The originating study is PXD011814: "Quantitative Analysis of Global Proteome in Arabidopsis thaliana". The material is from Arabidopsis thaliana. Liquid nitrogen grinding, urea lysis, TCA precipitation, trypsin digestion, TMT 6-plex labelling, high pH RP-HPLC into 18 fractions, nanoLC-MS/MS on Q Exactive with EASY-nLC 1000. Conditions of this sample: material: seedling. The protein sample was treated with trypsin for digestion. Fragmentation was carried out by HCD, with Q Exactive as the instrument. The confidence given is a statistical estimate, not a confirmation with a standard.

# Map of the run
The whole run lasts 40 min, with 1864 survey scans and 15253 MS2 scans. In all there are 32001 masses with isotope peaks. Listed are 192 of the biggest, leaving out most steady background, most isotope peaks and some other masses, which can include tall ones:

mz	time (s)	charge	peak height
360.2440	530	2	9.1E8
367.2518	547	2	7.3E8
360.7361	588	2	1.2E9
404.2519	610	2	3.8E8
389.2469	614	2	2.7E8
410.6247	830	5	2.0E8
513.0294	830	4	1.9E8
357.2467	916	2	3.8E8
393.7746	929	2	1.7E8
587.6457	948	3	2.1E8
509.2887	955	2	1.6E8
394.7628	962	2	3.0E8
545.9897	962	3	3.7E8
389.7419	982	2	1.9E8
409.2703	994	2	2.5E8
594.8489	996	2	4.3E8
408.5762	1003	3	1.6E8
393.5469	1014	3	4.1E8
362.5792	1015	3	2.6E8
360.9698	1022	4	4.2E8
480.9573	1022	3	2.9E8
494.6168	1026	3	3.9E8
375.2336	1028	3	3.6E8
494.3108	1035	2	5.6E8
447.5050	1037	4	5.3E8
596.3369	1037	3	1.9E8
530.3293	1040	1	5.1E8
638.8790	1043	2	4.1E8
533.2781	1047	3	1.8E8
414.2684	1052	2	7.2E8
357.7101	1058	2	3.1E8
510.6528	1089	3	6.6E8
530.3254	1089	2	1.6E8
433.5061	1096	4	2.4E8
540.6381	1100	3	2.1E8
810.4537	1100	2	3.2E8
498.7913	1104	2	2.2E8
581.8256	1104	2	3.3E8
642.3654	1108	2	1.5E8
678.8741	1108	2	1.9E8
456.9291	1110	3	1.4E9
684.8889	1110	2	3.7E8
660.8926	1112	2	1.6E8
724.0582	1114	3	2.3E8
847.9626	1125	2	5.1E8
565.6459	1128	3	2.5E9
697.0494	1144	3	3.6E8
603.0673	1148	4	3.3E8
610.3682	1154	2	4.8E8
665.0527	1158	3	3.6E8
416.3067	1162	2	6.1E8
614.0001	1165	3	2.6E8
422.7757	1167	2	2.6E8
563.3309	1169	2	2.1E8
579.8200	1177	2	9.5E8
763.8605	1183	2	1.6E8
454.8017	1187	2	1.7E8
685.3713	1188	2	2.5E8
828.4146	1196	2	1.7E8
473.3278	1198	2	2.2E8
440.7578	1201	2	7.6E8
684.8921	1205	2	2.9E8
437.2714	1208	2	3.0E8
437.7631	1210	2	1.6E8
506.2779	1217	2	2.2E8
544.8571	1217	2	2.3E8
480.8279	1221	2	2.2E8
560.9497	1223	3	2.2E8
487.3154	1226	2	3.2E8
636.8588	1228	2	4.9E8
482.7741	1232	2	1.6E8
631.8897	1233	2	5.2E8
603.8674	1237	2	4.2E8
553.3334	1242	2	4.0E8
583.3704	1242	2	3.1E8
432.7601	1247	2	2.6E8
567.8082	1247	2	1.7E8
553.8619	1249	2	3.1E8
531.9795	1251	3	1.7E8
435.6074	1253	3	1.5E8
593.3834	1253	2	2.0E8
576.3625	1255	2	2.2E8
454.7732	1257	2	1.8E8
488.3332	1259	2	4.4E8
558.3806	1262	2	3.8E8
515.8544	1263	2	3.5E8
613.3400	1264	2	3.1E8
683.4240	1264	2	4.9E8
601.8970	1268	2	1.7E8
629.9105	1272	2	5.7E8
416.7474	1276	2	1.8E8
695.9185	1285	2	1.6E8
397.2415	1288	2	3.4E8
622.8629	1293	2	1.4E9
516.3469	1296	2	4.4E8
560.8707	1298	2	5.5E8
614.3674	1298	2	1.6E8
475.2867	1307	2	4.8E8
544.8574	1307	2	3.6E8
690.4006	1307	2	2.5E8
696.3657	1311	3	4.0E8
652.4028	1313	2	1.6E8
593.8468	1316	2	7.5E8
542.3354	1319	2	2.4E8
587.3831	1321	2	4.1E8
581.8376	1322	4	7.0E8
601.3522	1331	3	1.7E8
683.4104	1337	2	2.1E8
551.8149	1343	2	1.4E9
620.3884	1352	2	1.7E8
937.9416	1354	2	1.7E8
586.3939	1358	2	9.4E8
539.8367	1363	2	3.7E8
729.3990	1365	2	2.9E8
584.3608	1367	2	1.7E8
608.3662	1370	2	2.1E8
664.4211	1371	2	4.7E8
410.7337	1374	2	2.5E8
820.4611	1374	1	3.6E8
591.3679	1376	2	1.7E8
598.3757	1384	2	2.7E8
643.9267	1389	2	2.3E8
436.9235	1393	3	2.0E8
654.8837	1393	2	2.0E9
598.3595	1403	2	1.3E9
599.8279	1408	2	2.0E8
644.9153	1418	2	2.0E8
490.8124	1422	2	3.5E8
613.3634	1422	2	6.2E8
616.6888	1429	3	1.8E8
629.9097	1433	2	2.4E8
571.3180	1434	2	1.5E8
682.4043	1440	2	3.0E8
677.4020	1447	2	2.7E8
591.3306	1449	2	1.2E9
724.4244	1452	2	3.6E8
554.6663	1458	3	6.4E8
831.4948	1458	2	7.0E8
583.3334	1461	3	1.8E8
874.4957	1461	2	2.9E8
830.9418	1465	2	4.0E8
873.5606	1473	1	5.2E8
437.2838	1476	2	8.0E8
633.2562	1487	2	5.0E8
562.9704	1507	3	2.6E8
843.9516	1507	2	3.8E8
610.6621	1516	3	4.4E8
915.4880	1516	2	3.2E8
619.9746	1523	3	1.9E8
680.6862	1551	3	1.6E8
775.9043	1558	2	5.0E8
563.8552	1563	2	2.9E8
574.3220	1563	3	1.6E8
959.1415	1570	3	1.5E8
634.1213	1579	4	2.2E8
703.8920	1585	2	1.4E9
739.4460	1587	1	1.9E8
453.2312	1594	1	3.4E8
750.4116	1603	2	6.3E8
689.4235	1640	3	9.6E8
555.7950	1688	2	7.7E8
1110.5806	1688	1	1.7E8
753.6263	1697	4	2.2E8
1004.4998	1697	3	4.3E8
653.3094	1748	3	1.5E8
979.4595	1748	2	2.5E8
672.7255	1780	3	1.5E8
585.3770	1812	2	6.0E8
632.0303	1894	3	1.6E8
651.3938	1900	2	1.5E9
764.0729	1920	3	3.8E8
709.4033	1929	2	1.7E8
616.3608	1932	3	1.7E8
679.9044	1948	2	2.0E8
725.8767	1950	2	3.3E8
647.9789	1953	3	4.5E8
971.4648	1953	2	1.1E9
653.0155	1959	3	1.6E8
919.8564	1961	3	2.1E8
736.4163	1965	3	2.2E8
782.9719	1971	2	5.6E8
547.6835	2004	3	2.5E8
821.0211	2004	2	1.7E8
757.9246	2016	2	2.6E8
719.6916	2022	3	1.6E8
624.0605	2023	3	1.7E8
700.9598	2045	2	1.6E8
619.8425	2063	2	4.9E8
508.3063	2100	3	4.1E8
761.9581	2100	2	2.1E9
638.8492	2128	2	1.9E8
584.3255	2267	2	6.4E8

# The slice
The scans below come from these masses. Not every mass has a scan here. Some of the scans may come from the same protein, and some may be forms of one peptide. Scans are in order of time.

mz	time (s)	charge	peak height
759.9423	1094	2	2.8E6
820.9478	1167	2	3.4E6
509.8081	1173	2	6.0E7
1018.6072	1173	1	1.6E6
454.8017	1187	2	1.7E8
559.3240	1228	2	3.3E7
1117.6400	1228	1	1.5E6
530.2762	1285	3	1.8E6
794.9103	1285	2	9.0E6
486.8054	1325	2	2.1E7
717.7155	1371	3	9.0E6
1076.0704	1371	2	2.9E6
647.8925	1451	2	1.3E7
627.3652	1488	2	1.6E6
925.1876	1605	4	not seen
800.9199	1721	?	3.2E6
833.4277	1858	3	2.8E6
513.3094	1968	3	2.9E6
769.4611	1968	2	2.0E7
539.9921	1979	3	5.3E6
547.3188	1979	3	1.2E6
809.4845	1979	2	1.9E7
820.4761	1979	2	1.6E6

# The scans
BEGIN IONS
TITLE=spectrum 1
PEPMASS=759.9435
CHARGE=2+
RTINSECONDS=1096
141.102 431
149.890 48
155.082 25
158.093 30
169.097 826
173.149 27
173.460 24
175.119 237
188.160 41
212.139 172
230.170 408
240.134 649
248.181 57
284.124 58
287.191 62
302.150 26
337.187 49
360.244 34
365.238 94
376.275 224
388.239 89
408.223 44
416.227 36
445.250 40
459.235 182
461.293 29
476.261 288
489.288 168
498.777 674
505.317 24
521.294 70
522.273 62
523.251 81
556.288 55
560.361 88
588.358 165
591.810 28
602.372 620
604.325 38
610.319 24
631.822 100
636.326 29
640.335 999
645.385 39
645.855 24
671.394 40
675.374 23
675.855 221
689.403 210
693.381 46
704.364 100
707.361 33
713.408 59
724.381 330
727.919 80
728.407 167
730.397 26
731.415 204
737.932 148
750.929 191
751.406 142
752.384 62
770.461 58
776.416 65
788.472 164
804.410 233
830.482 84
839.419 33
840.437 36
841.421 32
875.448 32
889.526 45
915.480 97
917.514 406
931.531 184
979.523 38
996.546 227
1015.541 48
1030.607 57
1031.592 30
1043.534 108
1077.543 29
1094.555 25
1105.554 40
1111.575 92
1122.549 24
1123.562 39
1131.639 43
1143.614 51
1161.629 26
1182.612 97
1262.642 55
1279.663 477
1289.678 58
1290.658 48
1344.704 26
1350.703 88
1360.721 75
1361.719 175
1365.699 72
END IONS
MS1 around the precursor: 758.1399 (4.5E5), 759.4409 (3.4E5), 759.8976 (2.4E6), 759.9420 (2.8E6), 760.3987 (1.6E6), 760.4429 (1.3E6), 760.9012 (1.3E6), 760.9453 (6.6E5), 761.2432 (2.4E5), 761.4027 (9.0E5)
Assignments: {"376.275": "y1 +K(tmt)", "505.317": "y2 +E", "602.372": "y3 +P", "731.415": "y4 +E", "830.482": "y5 +V", "931.531": "y6 +T", "1030.607": "y7 +V", "1131.639": "y8 +T", "287.191": "b1 +(tmt)-G", "388.239": "b2 +T", "489.288": "b3 +T", "588.358": "b4 +V", "689.403": "b5 +T", "788.472": "b6 +V", "917.514": "b7 +E", "1143.614": "b9 +PE", "713.408": "y4-H2O", "671.394": "b5-H2O", "770.461": "b6-H2O", "360.244": "a2", "461.293": "a3", "560.361": "a4", "230.170": "tag ion"}
Suggested sequence: (tmt)-GTTVTVEPEK(tmt), probability 0.99
Protein: Subtilisin-like protease SBT1.5 (SBT1.5, Q9LUM3)

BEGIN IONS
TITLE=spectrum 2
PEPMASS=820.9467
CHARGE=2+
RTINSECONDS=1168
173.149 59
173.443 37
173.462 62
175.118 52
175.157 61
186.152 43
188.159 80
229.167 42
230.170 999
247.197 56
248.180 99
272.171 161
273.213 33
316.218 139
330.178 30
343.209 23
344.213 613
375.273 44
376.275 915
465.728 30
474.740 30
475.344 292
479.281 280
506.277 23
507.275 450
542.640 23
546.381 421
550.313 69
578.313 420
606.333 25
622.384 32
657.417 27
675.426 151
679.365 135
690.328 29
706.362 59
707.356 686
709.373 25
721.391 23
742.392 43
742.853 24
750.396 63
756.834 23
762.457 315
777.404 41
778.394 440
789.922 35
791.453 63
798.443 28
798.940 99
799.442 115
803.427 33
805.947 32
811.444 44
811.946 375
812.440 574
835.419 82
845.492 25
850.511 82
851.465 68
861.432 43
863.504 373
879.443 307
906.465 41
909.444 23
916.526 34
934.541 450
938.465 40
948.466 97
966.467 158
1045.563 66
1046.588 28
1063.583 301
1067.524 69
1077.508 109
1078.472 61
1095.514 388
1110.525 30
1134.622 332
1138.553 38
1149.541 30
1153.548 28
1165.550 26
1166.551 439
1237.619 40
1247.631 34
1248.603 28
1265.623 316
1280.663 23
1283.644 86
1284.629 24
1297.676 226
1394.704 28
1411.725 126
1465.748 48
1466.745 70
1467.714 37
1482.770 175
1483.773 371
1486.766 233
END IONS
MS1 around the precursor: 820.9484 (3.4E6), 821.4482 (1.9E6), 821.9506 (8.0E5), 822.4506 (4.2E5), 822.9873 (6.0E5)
Assignments: {"376.275": "y1 +K(tmt)", "475.344": "y2 +V", "546.381": "y3 +A", "675.426": "y4 +E", "762.457": "y5 +S", "863.504": "y6 +T", "934.541": "y7 +A", "1063.583": "y8 +E", "1134.622": "y9 +A", "1297.676": "y10 +Y", "344.213": "b1 +(tmt)-N", "507.275": "b2 +Y", "578.313": "b3 +A", "707.356": "b4 +E", "778.394": "b5 +A", "879.443": "b6 +T", "966.467": "b7 +S", "1095.514": "b8 +E", "1166.551": "b9 +A", "1265.623": "b10 +V", "657.417": "y4-H2O", "845.492": "y6-H2O", "916.526": "y7-H2O", "1045.563": "y8-H2O", "1280.663": "y10-NH3", "690.328": "b4-NH3", "861.432": "b6-H2O", "948.466": "b7-H2O", "1077.508": "b8-H2O", "1248.603": "b10-NH3", "316.218": "a1", "479.281": "a2", "550.313": "a3", "679.365": "a4", "750.396": "a5", "1067.524": "a8", "1138.553": "a9", "1237.619": "a10", "811.946": "precursor-H2O^2", "812.440": "precursor-NH3^2", "230.170": "tag ion"}
Suggested sequence: (tmt)-NYAEATSEAVK(tmt), probability 0.99
Protein: Alpha-L-fucosidase 2 (FUC95A, Q8L7W8)

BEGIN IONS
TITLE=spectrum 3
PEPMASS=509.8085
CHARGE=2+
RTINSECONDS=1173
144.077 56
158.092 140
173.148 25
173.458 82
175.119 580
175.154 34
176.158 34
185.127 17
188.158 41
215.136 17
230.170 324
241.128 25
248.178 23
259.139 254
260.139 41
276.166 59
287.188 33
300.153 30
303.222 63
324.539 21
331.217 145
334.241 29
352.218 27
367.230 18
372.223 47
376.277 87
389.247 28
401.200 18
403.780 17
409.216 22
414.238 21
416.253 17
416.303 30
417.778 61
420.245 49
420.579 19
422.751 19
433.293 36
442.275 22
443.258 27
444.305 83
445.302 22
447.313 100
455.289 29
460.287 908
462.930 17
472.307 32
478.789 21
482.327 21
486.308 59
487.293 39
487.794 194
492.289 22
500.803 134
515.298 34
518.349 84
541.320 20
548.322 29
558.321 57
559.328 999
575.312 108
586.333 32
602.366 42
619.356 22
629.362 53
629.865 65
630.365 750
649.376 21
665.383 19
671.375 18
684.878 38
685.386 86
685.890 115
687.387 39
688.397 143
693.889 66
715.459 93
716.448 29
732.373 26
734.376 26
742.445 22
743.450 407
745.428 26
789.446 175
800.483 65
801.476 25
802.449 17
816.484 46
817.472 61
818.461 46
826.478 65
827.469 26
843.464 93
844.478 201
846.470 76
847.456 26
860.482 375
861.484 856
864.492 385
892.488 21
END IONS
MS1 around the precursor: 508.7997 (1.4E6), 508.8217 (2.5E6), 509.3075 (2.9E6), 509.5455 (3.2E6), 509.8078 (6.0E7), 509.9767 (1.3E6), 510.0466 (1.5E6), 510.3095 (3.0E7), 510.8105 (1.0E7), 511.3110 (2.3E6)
Assignments: {"175.119": "y1 +R", "276.166": "y2 +T", "389.247": "y3 +L", "460.287": "y4 +A", "575.312": "y5 +D", "688.397": "y6 +I", "331.217": "b1 +(tmt)-T", "444.305": "b2 +I", "559.328": "b3 +D", "630.365": "b4 +A", "743.450": "b5 +L", "158.092": "y1-NH3", "259.139": "y2-NH3", "372.223": "y3-NH3", "442.275": "y4-H2O", "443.258": "y4-NH3", "671.375": "y6-NH3", "541.320": "b3-H2O", "826.478": "b6-H2O", "303.222": "a1", "416.303": "a2", "602.366": "a4", "715.459": "a5", "500.803": "precursor-H2O^2", "185.127": "internal-AL", "300.153": "internal-IDA", "401.200": "internal-DALT", "230.170": "tag ion"}
Suggested sequence: (tmt)-TIDALTR, probability 0.99
Protein: 3-dehydroquinate synthase, chloroplastic (DHQS, Q8VYV7)

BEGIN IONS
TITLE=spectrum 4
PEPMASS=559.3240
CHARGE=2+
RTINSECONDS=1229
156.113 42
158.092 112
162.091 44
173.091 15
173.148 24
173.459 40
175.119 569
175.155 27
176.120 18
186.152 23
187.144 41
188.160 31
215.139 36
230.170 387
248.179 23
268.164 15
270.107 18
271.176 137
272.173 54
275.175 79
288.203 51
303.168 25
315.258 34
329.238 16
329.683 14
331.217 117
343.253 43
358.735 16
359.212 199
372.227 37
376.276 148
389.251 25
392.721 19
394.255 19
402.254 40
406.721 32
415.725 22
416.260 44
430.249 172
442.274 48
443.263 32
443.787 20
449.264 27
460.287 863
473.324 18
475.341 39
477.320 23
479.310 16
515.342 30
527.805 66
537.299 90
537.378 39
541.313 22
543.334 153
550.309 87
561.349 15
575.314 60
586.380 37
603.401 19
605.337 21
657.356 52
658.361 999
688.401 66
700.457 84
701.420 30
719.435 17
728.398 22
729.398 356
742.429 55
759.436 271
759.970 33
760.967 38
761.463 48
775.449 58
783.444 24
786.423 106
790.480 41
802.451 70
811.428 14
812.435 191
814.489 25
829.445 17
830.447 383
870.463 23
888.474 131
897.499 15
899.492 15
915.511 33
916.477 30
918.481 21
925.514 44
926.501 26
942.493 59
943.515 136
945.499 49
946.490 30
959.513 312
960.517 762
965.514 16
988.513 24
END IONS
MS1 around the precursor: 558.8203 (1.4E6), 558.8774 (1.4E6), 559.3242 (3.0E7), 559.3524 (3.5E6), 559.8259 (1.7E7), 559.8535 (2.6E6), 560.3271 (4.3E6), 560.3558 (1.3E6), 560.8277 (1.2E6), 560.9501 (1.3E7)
Assignments: {"175.119": "y1 +R", "288.203": "y2 +L", "389.251": "y3 +T", "460.287": "y4 +A", "575.314": "y5 +D", "688.401": "y6 +L", "759.436": "y7 +A", "359.212": "b1 +(tmt)-E", "430.249": "b2 +A", "543.334": "b3 +L", "658.361": "b4 +D", "729.398": "b5 +A", "830.447": "b6 +T", "158.092": "y1-NH3", "271.176": "y2-NH3", "372.227": "y3-NH3", "442.274": "y4-H2O", "443.263": "y4-NH3", "812.435": "b6-H2O", "925.514": "b7-H2O", "331.217": "a1", "402.254": "a2", "515.342": "a3", "802.451": "a6", "173.091": "internal-AT", "187.144": "internal-TL-CO", "215.139": "internal-TL", "230.170": "tag ion"}
Suggested sequence: (tmt)-EALDATLR, probability 0.99
Protein: 3-dehydroquinate synthase, chloroplastic (DHQS, Q8VYV7)

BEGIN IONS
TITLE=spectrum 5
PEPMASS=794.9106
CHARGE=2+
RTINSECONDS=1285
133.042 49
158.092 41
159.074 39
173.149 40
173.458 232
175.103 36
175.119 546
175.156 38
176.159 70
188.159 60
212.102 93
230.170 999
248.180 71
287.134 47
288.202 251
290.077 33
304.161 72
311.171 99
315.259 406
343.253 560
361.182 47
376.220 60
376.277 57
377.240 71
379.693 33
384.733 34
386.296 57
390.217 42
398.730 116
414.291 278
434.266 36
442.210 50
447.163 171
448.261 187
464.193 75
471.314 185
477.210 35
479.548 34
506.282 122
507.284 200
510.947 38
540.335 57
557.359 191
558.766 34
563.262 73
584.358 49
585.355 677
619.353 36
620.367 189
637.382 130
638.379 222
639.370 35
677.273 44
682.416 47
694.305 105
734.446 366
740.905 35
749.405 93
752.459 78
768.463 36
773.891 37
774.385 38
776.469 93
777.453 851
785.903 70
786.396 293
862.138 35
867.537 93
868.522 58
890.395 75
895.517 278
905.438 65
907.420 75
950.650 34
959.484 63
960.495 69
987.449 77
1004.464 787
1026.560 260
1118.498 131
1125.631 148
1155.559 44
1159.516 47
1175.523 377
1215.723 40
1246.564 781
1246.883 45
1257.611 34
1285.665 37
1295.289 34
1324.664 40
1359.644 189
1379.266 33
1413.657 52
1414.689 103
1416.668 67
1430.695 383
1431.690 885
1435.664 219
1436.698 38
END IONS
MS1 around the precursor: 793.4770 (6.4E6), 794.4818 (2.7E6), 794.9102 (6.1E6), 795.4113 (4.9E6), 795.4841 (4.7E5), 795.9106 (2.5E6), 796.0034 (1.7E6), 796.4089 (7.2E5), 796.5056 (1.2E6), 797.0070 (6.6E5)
Assignments: {"175.119": "y1 +R", "304.161": "y2 +E", "464.193": "y3 +C(cam)", "563.262": "y4 +V", "694.305": "y5 +M", "907.420": "y7 +NV", "1004.464": "y8 +P", "1118.498": "y9 +N", "1175.523": "y10 +G", "1246.564": "y11 +A", "343.253": "b1 +(tmt)-L", "414.291": "b2 +A", "471.314": "b3 +G", "585.355": "b4 +N", "682.416": "b5 +P", "895.517": "b7 +NV", "1026.560": "b8 +M", "1125.631": "b9 +V", "1285.665": "b10 +C(cam)", "1414.689": "b11 +E", "158.092": "y1-NH3", "287.134": "y2-NH3", "447.163": "y3-NH3", "677.273": "y5-NH3", "890.395": "y7-NH3", "987.449": "y8-NH3", "315.259": "a1", "386.296": "a2", "557.359": "a4", "785.903": "precursor-H2O^2", "786.396": "precursor-NH3^2", "212.102": "internal-NP", "311.171": "internal-PNV", "442.210": "internal-PNVM", "133.042": "imm(C(cam))", "230.170": "tag ion"}
Suggested sequence: (tmt)-LAGNPNVMVC(cam)ER, probability 0.99
Protein: 2-dehydro-3-deoxyphosphooctonate aldolase 1 (KDSA1, Q9AV97) (or a close relative)

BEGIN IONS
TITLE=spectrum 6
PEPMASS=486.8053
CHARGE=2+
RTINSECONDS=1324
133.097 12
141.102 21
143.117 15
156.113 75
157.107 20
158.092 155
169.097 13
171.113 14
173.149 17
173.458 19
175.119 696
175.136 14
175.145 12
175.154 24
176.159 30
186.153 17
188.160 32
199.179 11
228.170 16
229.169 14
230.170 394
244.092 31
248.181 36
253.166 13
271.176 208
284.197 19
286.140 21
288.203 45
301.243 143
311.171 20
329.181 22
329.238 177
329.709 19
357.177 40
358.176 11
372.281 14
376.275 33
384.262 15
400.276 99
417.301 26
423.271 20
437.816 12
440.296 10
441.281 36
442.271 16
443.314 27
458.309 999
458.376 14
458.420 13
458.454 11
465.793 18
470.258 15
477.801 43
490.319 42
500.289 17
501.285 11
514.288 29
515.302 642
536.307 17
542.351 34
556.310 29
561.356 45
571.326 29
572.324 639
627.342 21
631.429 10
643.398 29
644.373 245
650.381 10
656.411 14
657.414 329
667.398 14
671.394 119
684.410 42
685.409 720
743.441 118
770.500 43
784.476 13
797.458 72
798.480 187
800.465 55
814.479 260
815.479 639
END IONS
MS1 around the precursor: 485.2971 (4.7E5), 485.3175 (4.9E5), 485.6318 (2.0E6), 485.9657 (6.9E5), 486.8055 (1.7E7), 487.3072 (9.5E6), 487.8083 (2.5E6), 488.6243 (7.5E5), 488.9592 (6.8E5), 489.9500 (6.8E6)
Assignments: {"175.119": "y1 +R", "288.203": "y2 +L", "458.309": "y4 +GL", "644.373": "y6 +AD", "329.238": "b1 +(tmt)-V", "400.276": "b2 +A", "515.302": "b3 +D", "572.324": "b4 +G", "685.409": "b5 +L", "157.107": "y1-H2O", "158.092": "y1-NH3", "271.176": "y2-NH3", "384.262": "y3-NH3", "440.296": "y4-H2O", "441.281": "y4-NH3", "556.310": "y5-NH3", "627.342": "y6-NH3", "667.398": "b5-H2O", "301.243": "a1", "372.281": "a2", "657.414": "a5", "477.801": "precursor-H2O^2", "143.117": "internal-GL-CO", "171.113": "internal-GL", "244.092": "internal-ADG", "284.197": "internal-GLL", "286.140": "internal-DGL", "357.177": "internal-ADGL", "230.170": "tag ion"}
Suggested sequence: (tmt)-VADGLLR, probability 0.98
Protein: 3-dehydroquinate synthase, chloroplastic (DHQS, Q8VYV7)

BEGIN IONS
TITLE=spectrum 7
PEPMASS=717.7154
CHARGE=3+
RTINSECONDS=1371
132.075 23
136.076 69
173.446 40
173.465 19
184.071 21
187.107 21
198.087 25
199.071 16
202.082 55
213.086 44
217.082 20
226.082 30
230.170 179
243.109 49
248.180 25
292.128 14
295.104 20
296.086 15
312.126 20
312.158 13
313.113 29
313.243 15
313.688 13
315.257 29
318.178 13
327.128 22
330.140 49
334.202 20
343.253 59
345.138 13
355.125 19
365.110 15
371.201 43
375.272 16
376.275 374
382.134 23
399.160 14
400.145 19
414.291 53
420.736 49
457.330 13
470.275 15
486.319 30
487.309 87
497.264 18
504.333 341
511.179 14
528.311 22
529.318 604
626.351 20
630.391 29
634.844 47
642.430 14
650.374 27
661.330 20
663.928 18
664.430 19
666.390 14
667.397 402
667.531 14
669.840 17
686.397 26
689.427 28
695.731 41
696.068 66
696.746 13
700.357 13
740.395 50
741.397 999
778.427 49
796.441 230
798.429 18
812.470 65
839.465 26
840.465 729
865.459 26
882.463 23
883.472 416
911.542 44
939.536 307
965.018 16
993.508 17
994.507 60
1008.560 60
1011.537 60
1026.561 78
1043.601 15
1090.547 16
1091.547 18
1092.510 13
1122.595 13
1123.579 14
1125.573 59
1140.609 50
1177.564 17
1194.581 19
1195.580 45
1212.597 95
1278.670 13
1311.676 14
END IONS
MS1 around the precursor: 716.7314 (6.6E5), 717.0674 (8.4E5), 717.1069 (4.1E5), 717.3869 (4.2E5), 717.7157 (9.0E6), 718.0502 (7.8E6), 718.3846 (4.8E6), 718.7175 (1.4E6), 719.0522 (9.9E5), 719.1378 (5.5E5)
Assignments: {"376.275": "y1 +K(tmt)", "504.333": "y2 +Q", "667.397": "y3 +Y", "334.202": "y3^2", "796.441": "y4 +E", "883.472": "y5 +S", "1011.537": "y6 +Q", "1125.573": "y7 +N", "1212.597": "y8 +S", "1311.676": "y9 +V", "343.253": "b1 +(tmt)-L", "414.291": "b2 +A", "529.318": "b3 +D", "741.397": "b5 +PD", "840.465": "b6 +V", "939.536": "b7 +V", "1026.561": "b8 +S", "1140.609": "b9 +N", "487.309": "y2-NH3", "650.374": "y3-NH3", "778.427": "y4-H2O", "865.459": "y5-H2O", "994.507": "y6-NH3", "497.264": "y6-H2O^2", "1195.580": "y8-NH3", "1008.560": "b8-H2O", "1122.595": "b9-H2O", "1123.579": "b9-NH3", "315.257": "a1", "812.470": "a6", "911.542": "a7", "184.071": "internal-SN-H2O", "187.107": "internal-VS", "199.071": "internal-SE-H2O", "202.082": "internal-SN", "213.086": "internal-DP", "217.082": "internal-SE", "243.109": "internal-NQ", "292.128": "internal-YQ", "312.158": "internal-PDV", "327.128": "internal-QSE-H2O", "330.140": "internal-SNQ", "345.138": "internal-QSE", "136.076": "imm(Y)", "230.170": "tag ion"}
Suggested sequence: (tmt)-LADPDVVSNQSEYQK(tmt), probability 0.99
Protein: Peptide chain release factor APG3, chloroplastic (APG3, Q8RX79)

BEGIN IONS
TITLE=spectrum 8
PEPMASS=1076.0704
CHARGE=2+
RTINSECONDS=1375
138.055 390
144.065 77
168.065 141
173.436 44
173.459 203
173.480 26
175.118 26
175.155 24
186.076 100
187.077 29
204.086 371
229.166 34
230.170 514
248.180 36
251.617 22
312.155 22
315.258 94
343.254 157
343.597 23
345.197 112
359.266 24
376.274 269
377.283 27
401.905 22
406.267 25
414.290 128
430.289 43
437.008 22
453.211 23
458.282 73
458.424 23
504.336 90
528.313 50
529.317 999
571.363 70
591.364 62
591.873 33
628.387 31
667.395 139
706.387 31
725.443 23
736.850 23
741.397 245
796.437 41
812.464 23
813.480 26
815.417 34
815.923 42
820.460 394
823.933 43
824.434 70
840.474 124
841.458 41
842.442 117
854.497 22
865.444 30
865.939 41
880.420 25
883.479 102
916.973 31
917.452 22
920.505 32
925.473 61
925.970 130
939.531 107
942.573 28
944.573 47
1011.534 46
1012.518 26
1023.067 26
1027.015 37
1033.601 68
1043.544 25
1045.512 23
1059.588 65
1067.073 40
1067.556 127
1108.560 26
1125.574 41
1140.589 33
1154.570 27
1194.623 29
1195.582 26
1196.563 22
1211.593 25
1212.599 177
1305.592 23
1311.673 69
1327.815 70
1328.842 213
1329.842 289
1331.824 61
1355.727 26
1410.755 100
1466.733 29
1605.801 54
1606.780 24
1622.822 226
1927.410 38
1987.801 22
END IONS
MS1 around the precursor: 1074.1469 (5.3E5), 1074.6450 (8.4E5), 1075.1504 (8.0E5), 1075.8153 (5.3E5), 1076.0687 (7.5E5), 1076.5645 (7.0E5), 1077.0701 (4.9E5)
The same neutral mass as scan 7, in a different charge state and at about the same time. Recurring here: scan 7's y2, y3, y4, y5, y6, y7, y8 and y9.
Assignments: {"376.274": "y1 +K(tmt)", "504.336": "y2 +Q", "667.395": "y3 +Y", "796.437": "y4 +E", "883.479": "y5 +S", "1011.534": "y6 +Q", "1125.574": "y7 +N", "1212.599": "y8 +S", "1311.673": "y9 +V", "1410.755": "y10 +V", "1622.822": "y12 +PD", "343.254": "b1 +(tmt)-L", "414.290": "b2 +A", "529.317": "b3 +D", "741.397": "b5 +PD", "840.474": "b6 +V", "939.531": "b7 +V", "1140.589": "b9 +SN", "1108.560": "y7-NH3", "1195.582": "y8-NH3", "1605.801": "y12-NH3", "1466.733": "b12-H2O", "315.258": "a1", "1067.073": "precursor-H2O^2", "1067.556": "precursor-NH3^2", "312.155": "internal-PDV", "230.170": "tag ion"}
Suggested sequence: (tmt)-LADPDVVSNQSEYQK(tmt), probability 0.99
Protein: Peptide chain release factor APG3, chloroplastic (APG3, Q8RX79)

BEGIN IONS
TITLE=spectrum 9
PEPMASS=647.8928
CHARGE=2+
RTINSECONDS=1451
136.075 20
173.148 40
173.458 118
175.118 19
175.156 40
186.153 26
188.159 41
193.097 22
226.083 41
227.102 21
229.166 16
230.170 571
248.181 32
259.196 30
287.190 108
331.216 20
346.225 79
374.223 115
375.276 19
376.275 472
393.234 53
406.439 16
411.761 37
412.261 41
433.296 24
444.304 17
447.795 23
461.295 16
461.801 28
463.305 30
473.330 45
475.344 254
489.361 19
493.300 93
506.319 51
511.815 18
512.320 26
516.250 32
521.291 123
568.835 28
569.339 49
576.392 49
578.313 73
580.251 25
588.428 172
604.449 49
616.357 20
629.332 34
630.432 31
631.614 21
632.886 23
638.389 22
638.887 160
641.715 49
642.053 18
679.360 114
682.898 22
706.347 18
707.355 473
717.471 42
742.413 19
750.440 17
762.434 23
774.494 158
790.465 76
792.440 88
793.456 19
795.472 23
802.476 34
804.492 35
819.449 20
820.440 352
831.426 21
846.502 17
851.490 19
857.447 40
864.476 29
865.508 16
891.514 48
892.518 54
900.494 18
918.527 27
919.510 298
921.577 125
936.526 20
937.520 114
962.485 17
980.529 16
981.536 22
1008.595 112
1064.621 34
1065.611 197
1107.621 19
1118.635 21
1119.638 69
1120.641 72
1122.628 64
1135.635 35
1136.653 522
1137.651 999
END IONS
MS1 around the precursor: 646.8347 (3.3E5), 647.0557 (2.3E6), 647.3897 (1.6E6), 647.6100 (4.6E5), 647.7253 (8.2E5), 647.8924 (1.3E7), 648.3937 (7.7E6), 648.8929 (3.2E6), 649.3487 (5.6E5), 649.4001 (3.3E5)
Assignments: {"376.275": "y1 +K(tmt)", "475.344": "y2 +V", "588.428": "y3 +I", "717.471": "y4 +E", "774.494": "y5 +G", "1008.595": "y7 +SF", "287.190": "b1 +(tmt)-G", "374.223": "b2 +S", "521.291": "b3 +F", "578.313": "b4 +G", "707.355": "b5 +E", "820.440": "b6 +I", "919.510": "b7 +V", "259.196": "a1", "346.225": "a2", "493.300": "a3", "679.360": "a5", "792.440": "a6", "891.514": "a7", "638.887": "precursor-H2O^2", "230.170": "tag ion", "892.518": "a7 M+1"}
Suggested sequence: (tmt)-GSFGEIVK(tmt), probability 0.99
Protein: Serine/threonine-protein kinase VIK (VIK, Q9XI87)

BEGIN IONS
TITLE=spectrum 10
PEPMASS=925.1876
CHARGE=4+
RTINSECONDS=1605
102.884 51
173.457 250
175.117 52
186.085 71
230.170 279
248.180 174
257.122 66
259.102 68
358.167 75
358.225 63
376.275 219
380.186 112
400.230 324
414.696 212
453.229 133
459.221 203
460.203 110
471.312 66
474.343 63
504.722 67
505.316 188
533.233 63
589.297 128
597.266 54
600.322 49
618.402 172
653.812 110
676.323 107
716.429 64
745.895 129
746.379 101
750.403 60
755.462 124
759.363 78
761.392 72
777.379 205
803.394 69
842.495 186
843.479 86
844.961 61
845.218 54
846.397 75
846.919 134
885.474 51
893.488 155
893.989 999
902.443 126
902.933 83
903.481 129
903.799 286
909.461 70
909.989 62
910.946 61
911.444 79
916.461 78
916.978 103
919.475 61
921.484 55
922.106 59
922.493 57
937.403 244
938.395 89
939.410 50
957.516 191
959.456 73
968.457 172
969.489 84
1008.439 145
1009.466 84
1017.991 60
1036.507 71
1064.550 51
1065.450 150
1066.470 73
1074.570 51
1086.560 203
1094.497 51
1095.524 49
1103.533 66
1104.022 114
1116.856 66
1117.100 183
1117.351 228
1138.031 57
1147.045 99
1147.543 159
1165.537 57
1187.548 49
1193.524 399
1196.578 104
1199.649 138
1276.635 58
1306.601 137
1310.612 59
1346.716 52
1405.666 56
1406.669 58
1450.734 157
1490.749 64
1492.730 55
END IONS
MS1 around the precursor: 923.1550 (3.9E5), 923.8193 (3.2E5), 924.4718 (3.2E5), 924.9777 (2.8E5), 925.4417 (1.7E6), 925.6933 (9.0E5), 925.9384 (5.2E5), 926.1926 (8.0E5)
Assignments: {"376.275": "y1 +K(tmt)", "505.316": "y2 +E", "618.402": "y3 +L", "755.462": "y4 +H", "842.495": "y5 +S", "957.516": "y6 +D", "1086.560": "y7 +E", "1199.649": "y8 +L", "600.322": "y8^2", "1346.716": "y9 +F", "1490.749": "y11 +GS", "745.895": "y11^2", "803.394": "y12^2 +D", "846.919": "y13^2 +S", "910.946": "y14^2 +Q", "968.457": "y15^2 +D", "1017.991": "y16^2 +V", "1103.533": "y18^2 +GN", "1147.045": "y19^2 +S", "1196.578": "y20^2 +V", "358.225": "b2 +(tmt)-AG", "589.297": "b4 +AC(cam)", "676.323": "b5 +S", "777.379": "b6 +T", "937.403": "b7 +C(cam)", "1008.439": "b8 +A", "1065.450": "b9 +G", "1193.524": "b10 +Q", "1306.601": "b11 +I", "1405.666": "b12 +V", "1492.730": "b13 +S", "902.443": "y14-NH3^2", "959.456": "y15-H2O^2", "1009.466": "y16-NH3^2", "1138.031": "y19-H2O^2", "759.363": "b6-H2O", "257.122": "internal-AGQ", "259.102": "internal-SGN", "230.170": "tag ion", "911.444": "y14^2 M+1", "1147.543": "y19^2 M+1", "1406.669": "b12 M+1"}
Suggested sequence: (tmt)-AGAC(cam)STC(cam)AGQIVSGNVDQSDGSFLEDSHLEK(tmt), probability 0.99
Protein: Ferredoxin-3, chloroplastic (FD3, Q9ZQG8)

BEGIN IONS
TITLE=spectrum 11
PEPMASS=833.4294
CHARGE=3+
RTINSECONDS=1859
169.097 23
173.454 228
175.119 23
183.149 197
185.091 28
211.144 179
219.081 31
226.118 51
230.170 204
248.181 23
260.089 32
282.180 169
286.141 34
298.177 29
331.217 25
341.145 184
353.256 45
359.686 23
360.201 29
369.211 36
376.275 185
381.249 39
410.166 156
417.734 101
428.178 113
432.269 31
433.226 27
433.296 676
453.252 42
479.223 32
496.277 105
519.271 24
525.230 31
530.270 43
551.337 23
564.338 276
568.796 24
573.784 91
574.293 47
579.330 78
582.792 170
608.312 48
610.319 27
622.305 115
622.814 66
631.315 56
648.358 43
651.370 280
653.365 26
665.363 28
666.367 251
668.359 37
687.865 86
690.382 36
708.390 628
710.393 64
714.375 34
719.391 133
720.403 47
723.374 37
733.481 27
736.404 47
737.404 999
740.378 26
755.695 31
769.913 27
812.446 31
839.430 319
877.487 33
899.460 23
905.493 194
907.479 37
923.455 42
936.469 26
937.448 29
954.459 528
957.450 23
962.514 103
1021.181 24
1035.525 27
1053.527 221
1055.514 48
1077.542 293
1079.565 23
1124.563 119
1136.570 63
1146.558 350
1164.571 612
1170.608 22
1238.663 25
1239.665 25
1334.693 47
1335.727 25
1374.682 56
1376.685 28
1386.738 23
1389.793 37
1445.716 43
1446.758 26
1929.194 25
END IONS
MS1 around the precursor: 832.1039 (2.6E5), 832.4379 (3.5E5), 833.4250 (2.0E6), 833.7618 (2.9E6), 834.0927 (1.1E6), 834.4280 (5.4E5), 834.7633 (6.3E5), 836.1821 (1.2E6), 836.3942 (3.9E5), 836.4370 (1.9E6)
Assignments: {"376.275": "y1 +K(tmt)", "433.296": "y2 +G", "564.338": "y3 +M", "651.370": "y4 +S", "708.390": "y5 +G", "839.430": "y6 +M", "954.459": "y7 +D", "1053.527": "y8 +V", "1124.563": "y9 +A", "1334.693": "y11 +PL", "331.217": "b1 +(tmt)-T", "432.269": "b2 +T", "579.330": "b3 +F", "666.367": "b4 +S", "737.404": "b5 +A", "905.493": "b7 +PA", "962.514": "b8 +G", "1077.542": "b9 +D", "1164.571": "b10 +S", "690.382": "y5-H2O", "1035.525": "y8-H2O", "610.319": "y10-H2O^2", "648.358": "b4-H2O", "719.391": "b5-H2O", "1146.558": "b10-H2O", "551.337": "a3", "1136.570": "a10", "169.097": "internal-AP", "183.149": "internal-PL-CO", "185.091": "internal-SP", "211.144": "internal-PL", "219.081": "internal-SM", "226.118": "internal-PAG", "260.089": "internal-GDS", "282.180": "internal-PLA", "286.141": "internal-AVD", "298.177": "internal-SPL", "341.145": "internal-PAGD", "369.211": "internal-SPLA", "381.249": "internal-PLAV", "428.178": "internal-PAGDS", "496.277": "internal-PLAVD", "525.230": "internal-PAGDSP", "230.170": "tag ion"}
Suggested sequence: (tmt)-TTFSAPAGDSPLAVDMGSMGK(tmt), probability 0.99
Protein: Beta-galactosidase 1 (BGAL1, Q9SCW1)

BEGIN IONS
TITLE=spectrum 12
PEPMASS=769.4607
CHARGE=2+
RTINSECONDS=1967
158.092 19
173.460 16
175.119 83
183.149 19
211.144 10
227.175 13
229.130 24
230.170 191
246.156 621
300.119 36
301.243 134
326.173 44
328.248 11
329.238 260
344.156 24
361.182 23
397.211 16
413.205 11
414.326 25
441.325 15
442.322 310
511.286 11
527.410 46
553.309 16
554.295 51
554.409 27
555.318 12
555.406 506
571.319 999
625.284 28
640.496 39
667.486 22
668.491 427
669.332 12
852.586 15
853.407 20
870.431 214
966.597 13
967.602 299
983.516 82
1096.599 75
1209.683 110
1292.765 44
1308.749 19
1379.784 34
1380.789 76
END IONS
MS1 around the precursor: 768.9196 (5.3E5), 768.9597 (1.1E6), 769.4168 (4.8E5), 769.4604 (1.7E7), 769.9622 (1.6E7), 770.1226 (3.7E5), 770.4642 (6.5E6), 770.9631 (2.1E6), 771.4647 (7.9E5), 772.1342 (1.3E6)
Assignments: {"175.119": "y1 +R", "246.156": "y2 +A", "361.182": "y3 +D", "571.319": "y5 +PL", "870.431": "y8 +PSD", "983.516": "y9 +L", "1096.599": "y10 +L", "1209.683": "y11 +L", "329.238": "b1 +(tmt)-V", "442.322": "b2 +L", "555.406": "b3 +L", "668.491": "b4 +L", "967.602": "b7 +PSD", "1292.765": "b10 +PLD", "158.092": "y1-NH3", "229.130": "y2-NH3", "344.156": "y3-NH3", "553.309": "y5-H2O", "554.295": "y5-NH3", "853.407": "y8-NH3", "301.243": "a1", "414.326": "a2", "527.410": "a3", "640.496": "a4", "183.149": "internal-LP-CO", "211.144": "internal-LP", "227.175": "internal-LL", "300.119": "internal-PSD", "326.173": "internal-DPL", "397.211": "internal-PLDA", "413.205": "internal-LPSD", "625.284": "internal-PSDPLD", "230.170": "tag ion"}
Suggested sequence: (tmt)-VLLLPSDPLDAR, probability 0.99
Protein: Peptide chain release factor APG3, chloroplastic (APG3, Q8RX79)

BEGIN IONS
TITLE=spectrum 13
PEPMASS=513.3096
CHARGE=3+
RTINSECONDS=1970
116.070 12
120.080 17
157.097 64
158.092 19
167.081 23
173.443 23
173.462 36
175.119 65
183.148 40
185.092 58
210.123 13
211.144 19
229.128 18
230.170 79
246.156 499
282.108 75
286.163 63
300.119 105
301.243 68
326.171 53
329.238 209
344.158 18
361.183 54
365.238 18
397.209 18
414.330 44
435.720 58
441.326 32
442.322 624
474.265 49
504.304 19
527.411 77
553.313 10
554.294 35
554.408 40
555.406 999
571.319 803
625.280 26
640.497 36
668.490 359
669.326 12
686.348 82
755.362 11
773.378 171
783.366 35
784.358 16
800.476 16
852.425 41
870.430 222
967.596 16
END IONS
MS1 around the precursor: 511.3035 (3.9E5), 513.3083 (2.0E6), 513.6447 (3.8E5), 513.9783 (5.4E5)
The same neutral mass as scan 12, in a different charge state and at about the same time. Recurring here: that scan's b3, b4, b7, y1, y2, y3, y5 and y8.
Assignments: {"175.119": "y1 +R", "246.156": "y2 +A", "361.183": "y3 +D", "474.265": "y4 +L", "571.319": "y5 +P", "286.163": "y5^2", "686.348": "y6 +D", "773.378": "y7 +S", "870.430": "y8 +P", "435.720": "y8^2", "329.238": "b1 +(tmt)-V", "442.322": "b2 +L", "555.406": "b3 +L", "668.490": "b4 +L", "967.596": "b7 +PSD", "158.092": "y1-NH3", "229.128": "y2-NH3", "344.158": "y3-NH3", "553.313": "y5-H2O", "554.294": "y5-NH3", "669.326": "y6-NH3", "755.362": "y7-H2O", "852.425": "y8-H2O", "301.243": "a1", "414.330": "a2", "527.411": "a3", "640.497": "a4", "157.097": "internal-PS-CO", "167.081": "internal-PS-H2O", "183.148": "internal-LP-CO", "185.092": "internal-PS", "211.144": "internal-LP", "282.108": "internal-PSD-H2O", "300.119": "internal-PSD", "326.171": "internal-DPL", "397.209": "internal-PLDA", "625.280": "internal-PSDPLD", "230.170": "tag ion"}
Suggested sequence: (tmt)-VLLLPSDPLDAR, probability 0.99
Protein: Peptide chain release factor APG3, chloroplastic (APG3, Q8RX79)

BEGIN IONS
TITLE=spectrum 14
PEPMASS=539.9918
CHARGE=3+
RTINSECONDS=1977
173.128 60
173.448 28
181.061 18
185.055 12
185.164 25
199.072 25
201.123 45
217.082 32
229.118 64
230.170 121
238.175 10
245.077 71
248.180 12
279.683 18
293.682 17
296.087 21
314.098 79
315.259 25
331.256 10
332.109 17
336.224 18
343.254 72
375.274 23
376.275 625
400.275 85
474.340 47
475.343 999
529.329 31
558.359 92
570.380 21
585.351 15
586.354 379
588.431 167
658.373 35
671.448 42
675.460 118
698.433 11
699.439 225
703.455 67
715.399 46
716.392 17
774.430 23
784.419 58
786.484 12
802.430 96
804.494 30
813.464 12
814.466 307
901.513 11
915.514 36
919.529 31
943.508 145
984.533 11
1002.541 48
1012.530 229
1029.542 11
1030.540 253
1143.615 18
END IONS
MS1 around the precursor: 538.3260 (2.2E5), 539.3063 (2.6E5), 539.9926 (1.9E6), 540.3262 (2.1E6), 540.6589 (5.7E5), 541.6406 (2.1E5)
Assignments: {"376.275": "y1 +K(tmt)", "475.343": "y2 +V", "238.175": "y2^2", "588.431": "y3 +I", "675.460": "y4 +S", "804.494": "y5 +E", "919.529": "y6 +D", "343.254": "b1 +(tmt)-L", "400.275": "b2 +G", "586.354": "b3 +W", "699.439": "b4 +I", "814.466": "b5 +D", "943.508": "b6 +E", "1030.540": "b7 +S", "1143.615": "b8 +I", "901.513": "y6-H2O", "1012.530": "b7-H2O", "315.259": "a1", "558.359": "a3", "671.448": "a4", "915.514": "a6", "1002.541": "a7", "173.128": "internal-SI-CO", "199.072": "internal-ES-H2O", "201.123": "internal-SI", "217.082": "internal-ES", "229.118": "internal-ID", "245.077": "internal-DE", "314.098": "internal-DES-H2O", "332.109": "internal-DES", "230.170": "tag ion"}
Suggested sequence: (tmt)-LGWIDESIVK(tmt), probability 0.99
Protein: 3-dehydroquinate synthase, chloroplastic (DHQS, Q8VYV7)

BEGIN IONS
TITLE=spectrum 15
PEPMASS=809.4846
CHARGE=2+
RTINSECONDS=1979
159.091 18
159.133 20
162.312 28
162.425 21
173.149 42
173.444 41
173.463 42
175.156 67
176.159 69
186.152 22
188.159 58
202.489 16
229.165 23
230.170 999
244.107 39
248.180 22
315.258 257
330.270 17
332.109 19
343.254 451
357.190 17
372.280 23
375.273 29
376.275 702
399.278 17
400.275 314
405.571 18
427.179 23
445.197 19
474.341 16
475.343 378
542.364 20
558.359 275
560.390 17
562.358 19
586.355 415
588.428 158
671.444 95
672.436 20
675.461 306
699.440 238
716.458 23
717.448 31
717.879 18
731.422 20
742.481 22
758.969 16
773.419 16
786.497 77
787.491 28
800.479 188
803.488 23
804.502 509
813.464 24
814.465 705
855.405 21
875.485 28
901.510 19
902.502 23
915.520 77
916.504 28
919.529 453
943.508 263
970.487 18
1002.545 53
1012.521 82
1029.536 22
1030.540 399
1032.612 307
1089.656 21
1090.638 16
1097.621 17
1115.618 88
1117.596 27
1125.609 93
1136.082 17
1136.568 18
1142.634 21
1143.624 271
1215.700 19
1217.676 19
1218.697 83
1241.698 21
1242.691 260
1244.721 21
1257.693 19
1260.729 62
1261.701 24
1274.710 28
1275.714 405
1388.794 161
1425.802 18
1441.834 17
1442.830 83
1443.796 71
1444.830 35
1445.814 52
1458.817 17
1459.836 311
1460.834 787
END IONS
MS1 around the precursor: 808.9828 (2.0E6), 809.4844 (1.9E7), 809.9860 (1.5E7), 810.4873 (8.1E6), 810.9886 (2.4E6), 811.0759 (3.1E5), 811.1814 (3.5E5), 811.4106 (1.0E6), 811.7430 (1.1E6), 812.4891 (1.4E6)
The same neutral mass as scan 14, at another charge and at about the same time. Shared peaks include that scan's b7, b8, y1, y2, y3, y4, y5 and y6.
Assignments: {"376.275": "y1 +K(tmt)", "475.343": "y2 +V", "588.428": "y3 +I", "675.461": "y4 +S", "804.502": "y5 +E", "919.529": "y6 +D", "1032.612": "y7 +I", "1218.697": "y8 +W", "1275.714": "y9 +G", "343.254": "b1 +(tmt)-L", "400.275": "b2 +G", "586.355": "b3 +W", "699.440": "b4 +I", "814.465": "b5 +D", "943.508": "b6 +E", "1030.540": "b7 +S", "1143.624": "b8 +I", "1242.691": "b9 +V", "786.497": "y5-H2O", "901.510": "y6-H2O", "902.502": "y6-NH3", "1257.693": "y9-H2O", "1012.521": "b7-H2O", "1125.609": "b8-H2O", "315.258": "a1", "372.280": "a2", "558.359": "a3", "671.444": "a4", "1002.545": "a7", "800.479": "precursor-H2O^2", "244.107": "internal-GW", "332.109": "internal-DES", "357.190": "internal-GWI", "159.091": "imm(W)", "230.170": "tag ion"}
Suggested sequence: (tmt)-LGWIDESIVK(tmt), probability 0.99
Protein: 3-dehydroquinate synthase, chloroplastic (DHQS, Q8VYV7)

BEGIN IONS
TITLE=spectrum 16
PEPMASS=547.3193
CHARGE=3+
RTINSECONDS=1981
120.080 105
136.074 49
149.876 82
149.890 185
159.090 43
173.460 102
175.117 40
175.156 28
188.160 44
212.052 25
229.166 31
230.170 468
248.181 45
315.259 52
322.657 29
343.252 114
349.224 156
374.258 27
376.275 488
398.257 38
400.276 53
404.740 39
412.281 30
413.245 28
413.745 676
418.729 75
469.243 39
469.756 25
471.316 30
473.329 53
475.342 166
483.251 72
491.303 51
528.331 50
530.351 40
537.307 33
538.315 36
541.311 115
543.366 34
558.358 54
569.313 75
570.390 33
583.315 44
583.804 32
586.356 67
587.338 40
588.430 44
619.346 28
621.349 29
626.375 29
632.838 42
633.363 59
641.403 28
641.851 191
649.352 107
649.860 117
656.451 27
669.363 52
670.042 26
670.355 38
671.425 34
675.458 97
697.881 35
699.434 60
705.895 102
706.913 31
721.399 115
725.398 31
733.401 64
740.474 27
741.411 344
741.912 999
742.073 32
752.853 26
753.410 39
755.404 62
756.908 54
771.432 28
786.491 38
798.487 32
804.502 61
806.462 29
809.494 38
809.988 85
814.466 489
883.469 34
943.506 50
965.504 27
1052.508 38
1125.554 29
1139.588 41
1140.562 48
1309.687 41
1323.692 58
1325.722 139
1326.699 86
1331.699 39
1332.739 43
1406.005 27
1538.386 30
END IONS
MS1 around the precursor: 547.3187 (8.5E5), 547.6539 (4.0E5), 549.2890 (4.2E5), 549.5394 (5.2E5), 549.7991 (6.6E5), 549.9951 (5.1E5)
Relative to scan 15, this peptide measures about 21.98 Da heavier. The peaks in common include that scan's b2, b3, b4, b5, y1, y2, y3 and y4. Shifted by that mass: that scan's b6 to 965.504, b7 to 1052.508.
Assignments: {"376.275": "y1 +K(tmt)", "475.342": "y2 +V", "588.430": "y3 +I", "675.458": "y4 +S", "413.745": "y5^2 +E(na)", "649.352": "y9^2", "343.252": "b1 +(tmt)-L", "400.276": "b2 +G", "586.356": "b3 +W", "699.434": "b4 +I", "814.466": "b5 +D", "965.504": "b6 +E(na)", "1052.508": "b7 +S", "404.740": "y5-H2O^2", "315.259": "a1", "558.358": "a3", "541.311": "precursor-H2O^3", "159.090": "imm(W)", "230.170": "tag ion"}
Suggested sequence: (tmt)-LGWIDESIVK(tmt) and a sodium ion in place of a proton (+21.982 Da), position not fixed by the fragments, probability 0.90
Protein: 3-dehydroquinate synthase, chloroplastic (DHQS, Q8VYV7)

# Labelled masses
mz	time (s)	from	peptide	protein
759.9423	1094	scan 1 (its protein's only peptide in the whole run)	(tmt)-GTTVTVEPEK(tmt)	SBT1.5 (rests on one peptide)
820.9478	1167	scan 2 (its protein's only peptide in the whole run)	(tmt)-NYAEATSEAVK(tmt)	FUC95A (rests on one peptide)
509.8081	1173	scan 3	(tmt)-TIDALTR	DHQS
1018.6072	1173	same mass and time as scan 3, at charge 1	(tmt)-TIDALTR	DHQS
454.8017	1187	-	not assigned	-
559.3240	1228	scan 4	(tmt)-EALDATLR	DHQS
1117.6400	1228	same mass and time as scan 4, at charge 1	(tmt)-EALDATLR	DHQS
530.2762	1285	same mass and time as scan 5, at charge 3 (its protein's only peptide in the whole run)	(tmt)-LAGNPNVMVC(cam)ER	KDSA1 (or a close relative) (rests on one peptide)
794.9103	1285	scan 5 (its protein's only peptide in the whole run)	(tmt)-LAGNPNVMVC(cam)ER	KDSA1 (or a close relative) (rests on one peptide)
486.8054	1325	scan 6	(tmt)-VADGLLR	DHQS
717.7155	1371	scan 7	(tmt)-LADPDVVSNQSEYQK(tmt)	APG3
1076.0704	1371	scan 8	(tmt)-LADPDVVSNQSEYQK(tmt)	APG3
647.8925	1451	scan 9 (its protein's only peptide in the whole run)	(tmt)-GSFGEIVK(tmt)	VIK (rests on one peptide)
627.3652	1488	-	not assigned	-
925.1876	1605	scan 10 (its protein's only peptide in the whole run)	(tmt)-AGAC(cam)STC(cam)AGQIVSGNVDQSDGSFLEDSHLEK(tmt)	FD3 (rests on one peptide)
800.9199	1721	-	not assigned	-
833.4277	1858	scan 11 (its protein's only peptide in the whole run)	(tmt)-TTFSAPAGDSPLAVDMGSMGK(tmt)	BGAL1 (rests on one peptide)
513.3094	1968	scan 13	(tmt)-VLLLPSDPLDAR	APG3
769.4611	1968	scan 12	(tmt)-VLLLPSDPLDAR	APG3
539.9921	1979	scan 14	(tmt)-LGWIDESIVK(tmt)	DHQS
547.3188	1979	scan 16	(tmt)-LGWIDESIVK(tmt) with a sodium ion in place of a proton (+21.982 Da) (unlocalised)	DHQS
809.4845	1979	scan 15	(tmt)-LGWIDESIVK(tmt)	DHQS
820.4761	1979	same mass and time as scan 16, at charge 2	(tmt)-LGWIDESIVK(tmt) and a sodium ion in place of a proton (+21.982 Da), position not fixed by the fragments	DHQS

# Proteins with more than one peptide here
- Scans 3, 4, 6, 14, 15 and 16: 4 peptides of 3-dehydroquinate synthase, chloroplastic (DHQS, Q8VYV7). These scans cover residues 130-136, 361-370, 404-410 and 430-437 of its 442 residues.
- Scans 7, 8, 12 and 13: 2 peptides of Peptide chain release factor APG3, chloroplastic (APG3, Q8RX79). These scans cover residues 75-89 and 154-165 of its 422 residues.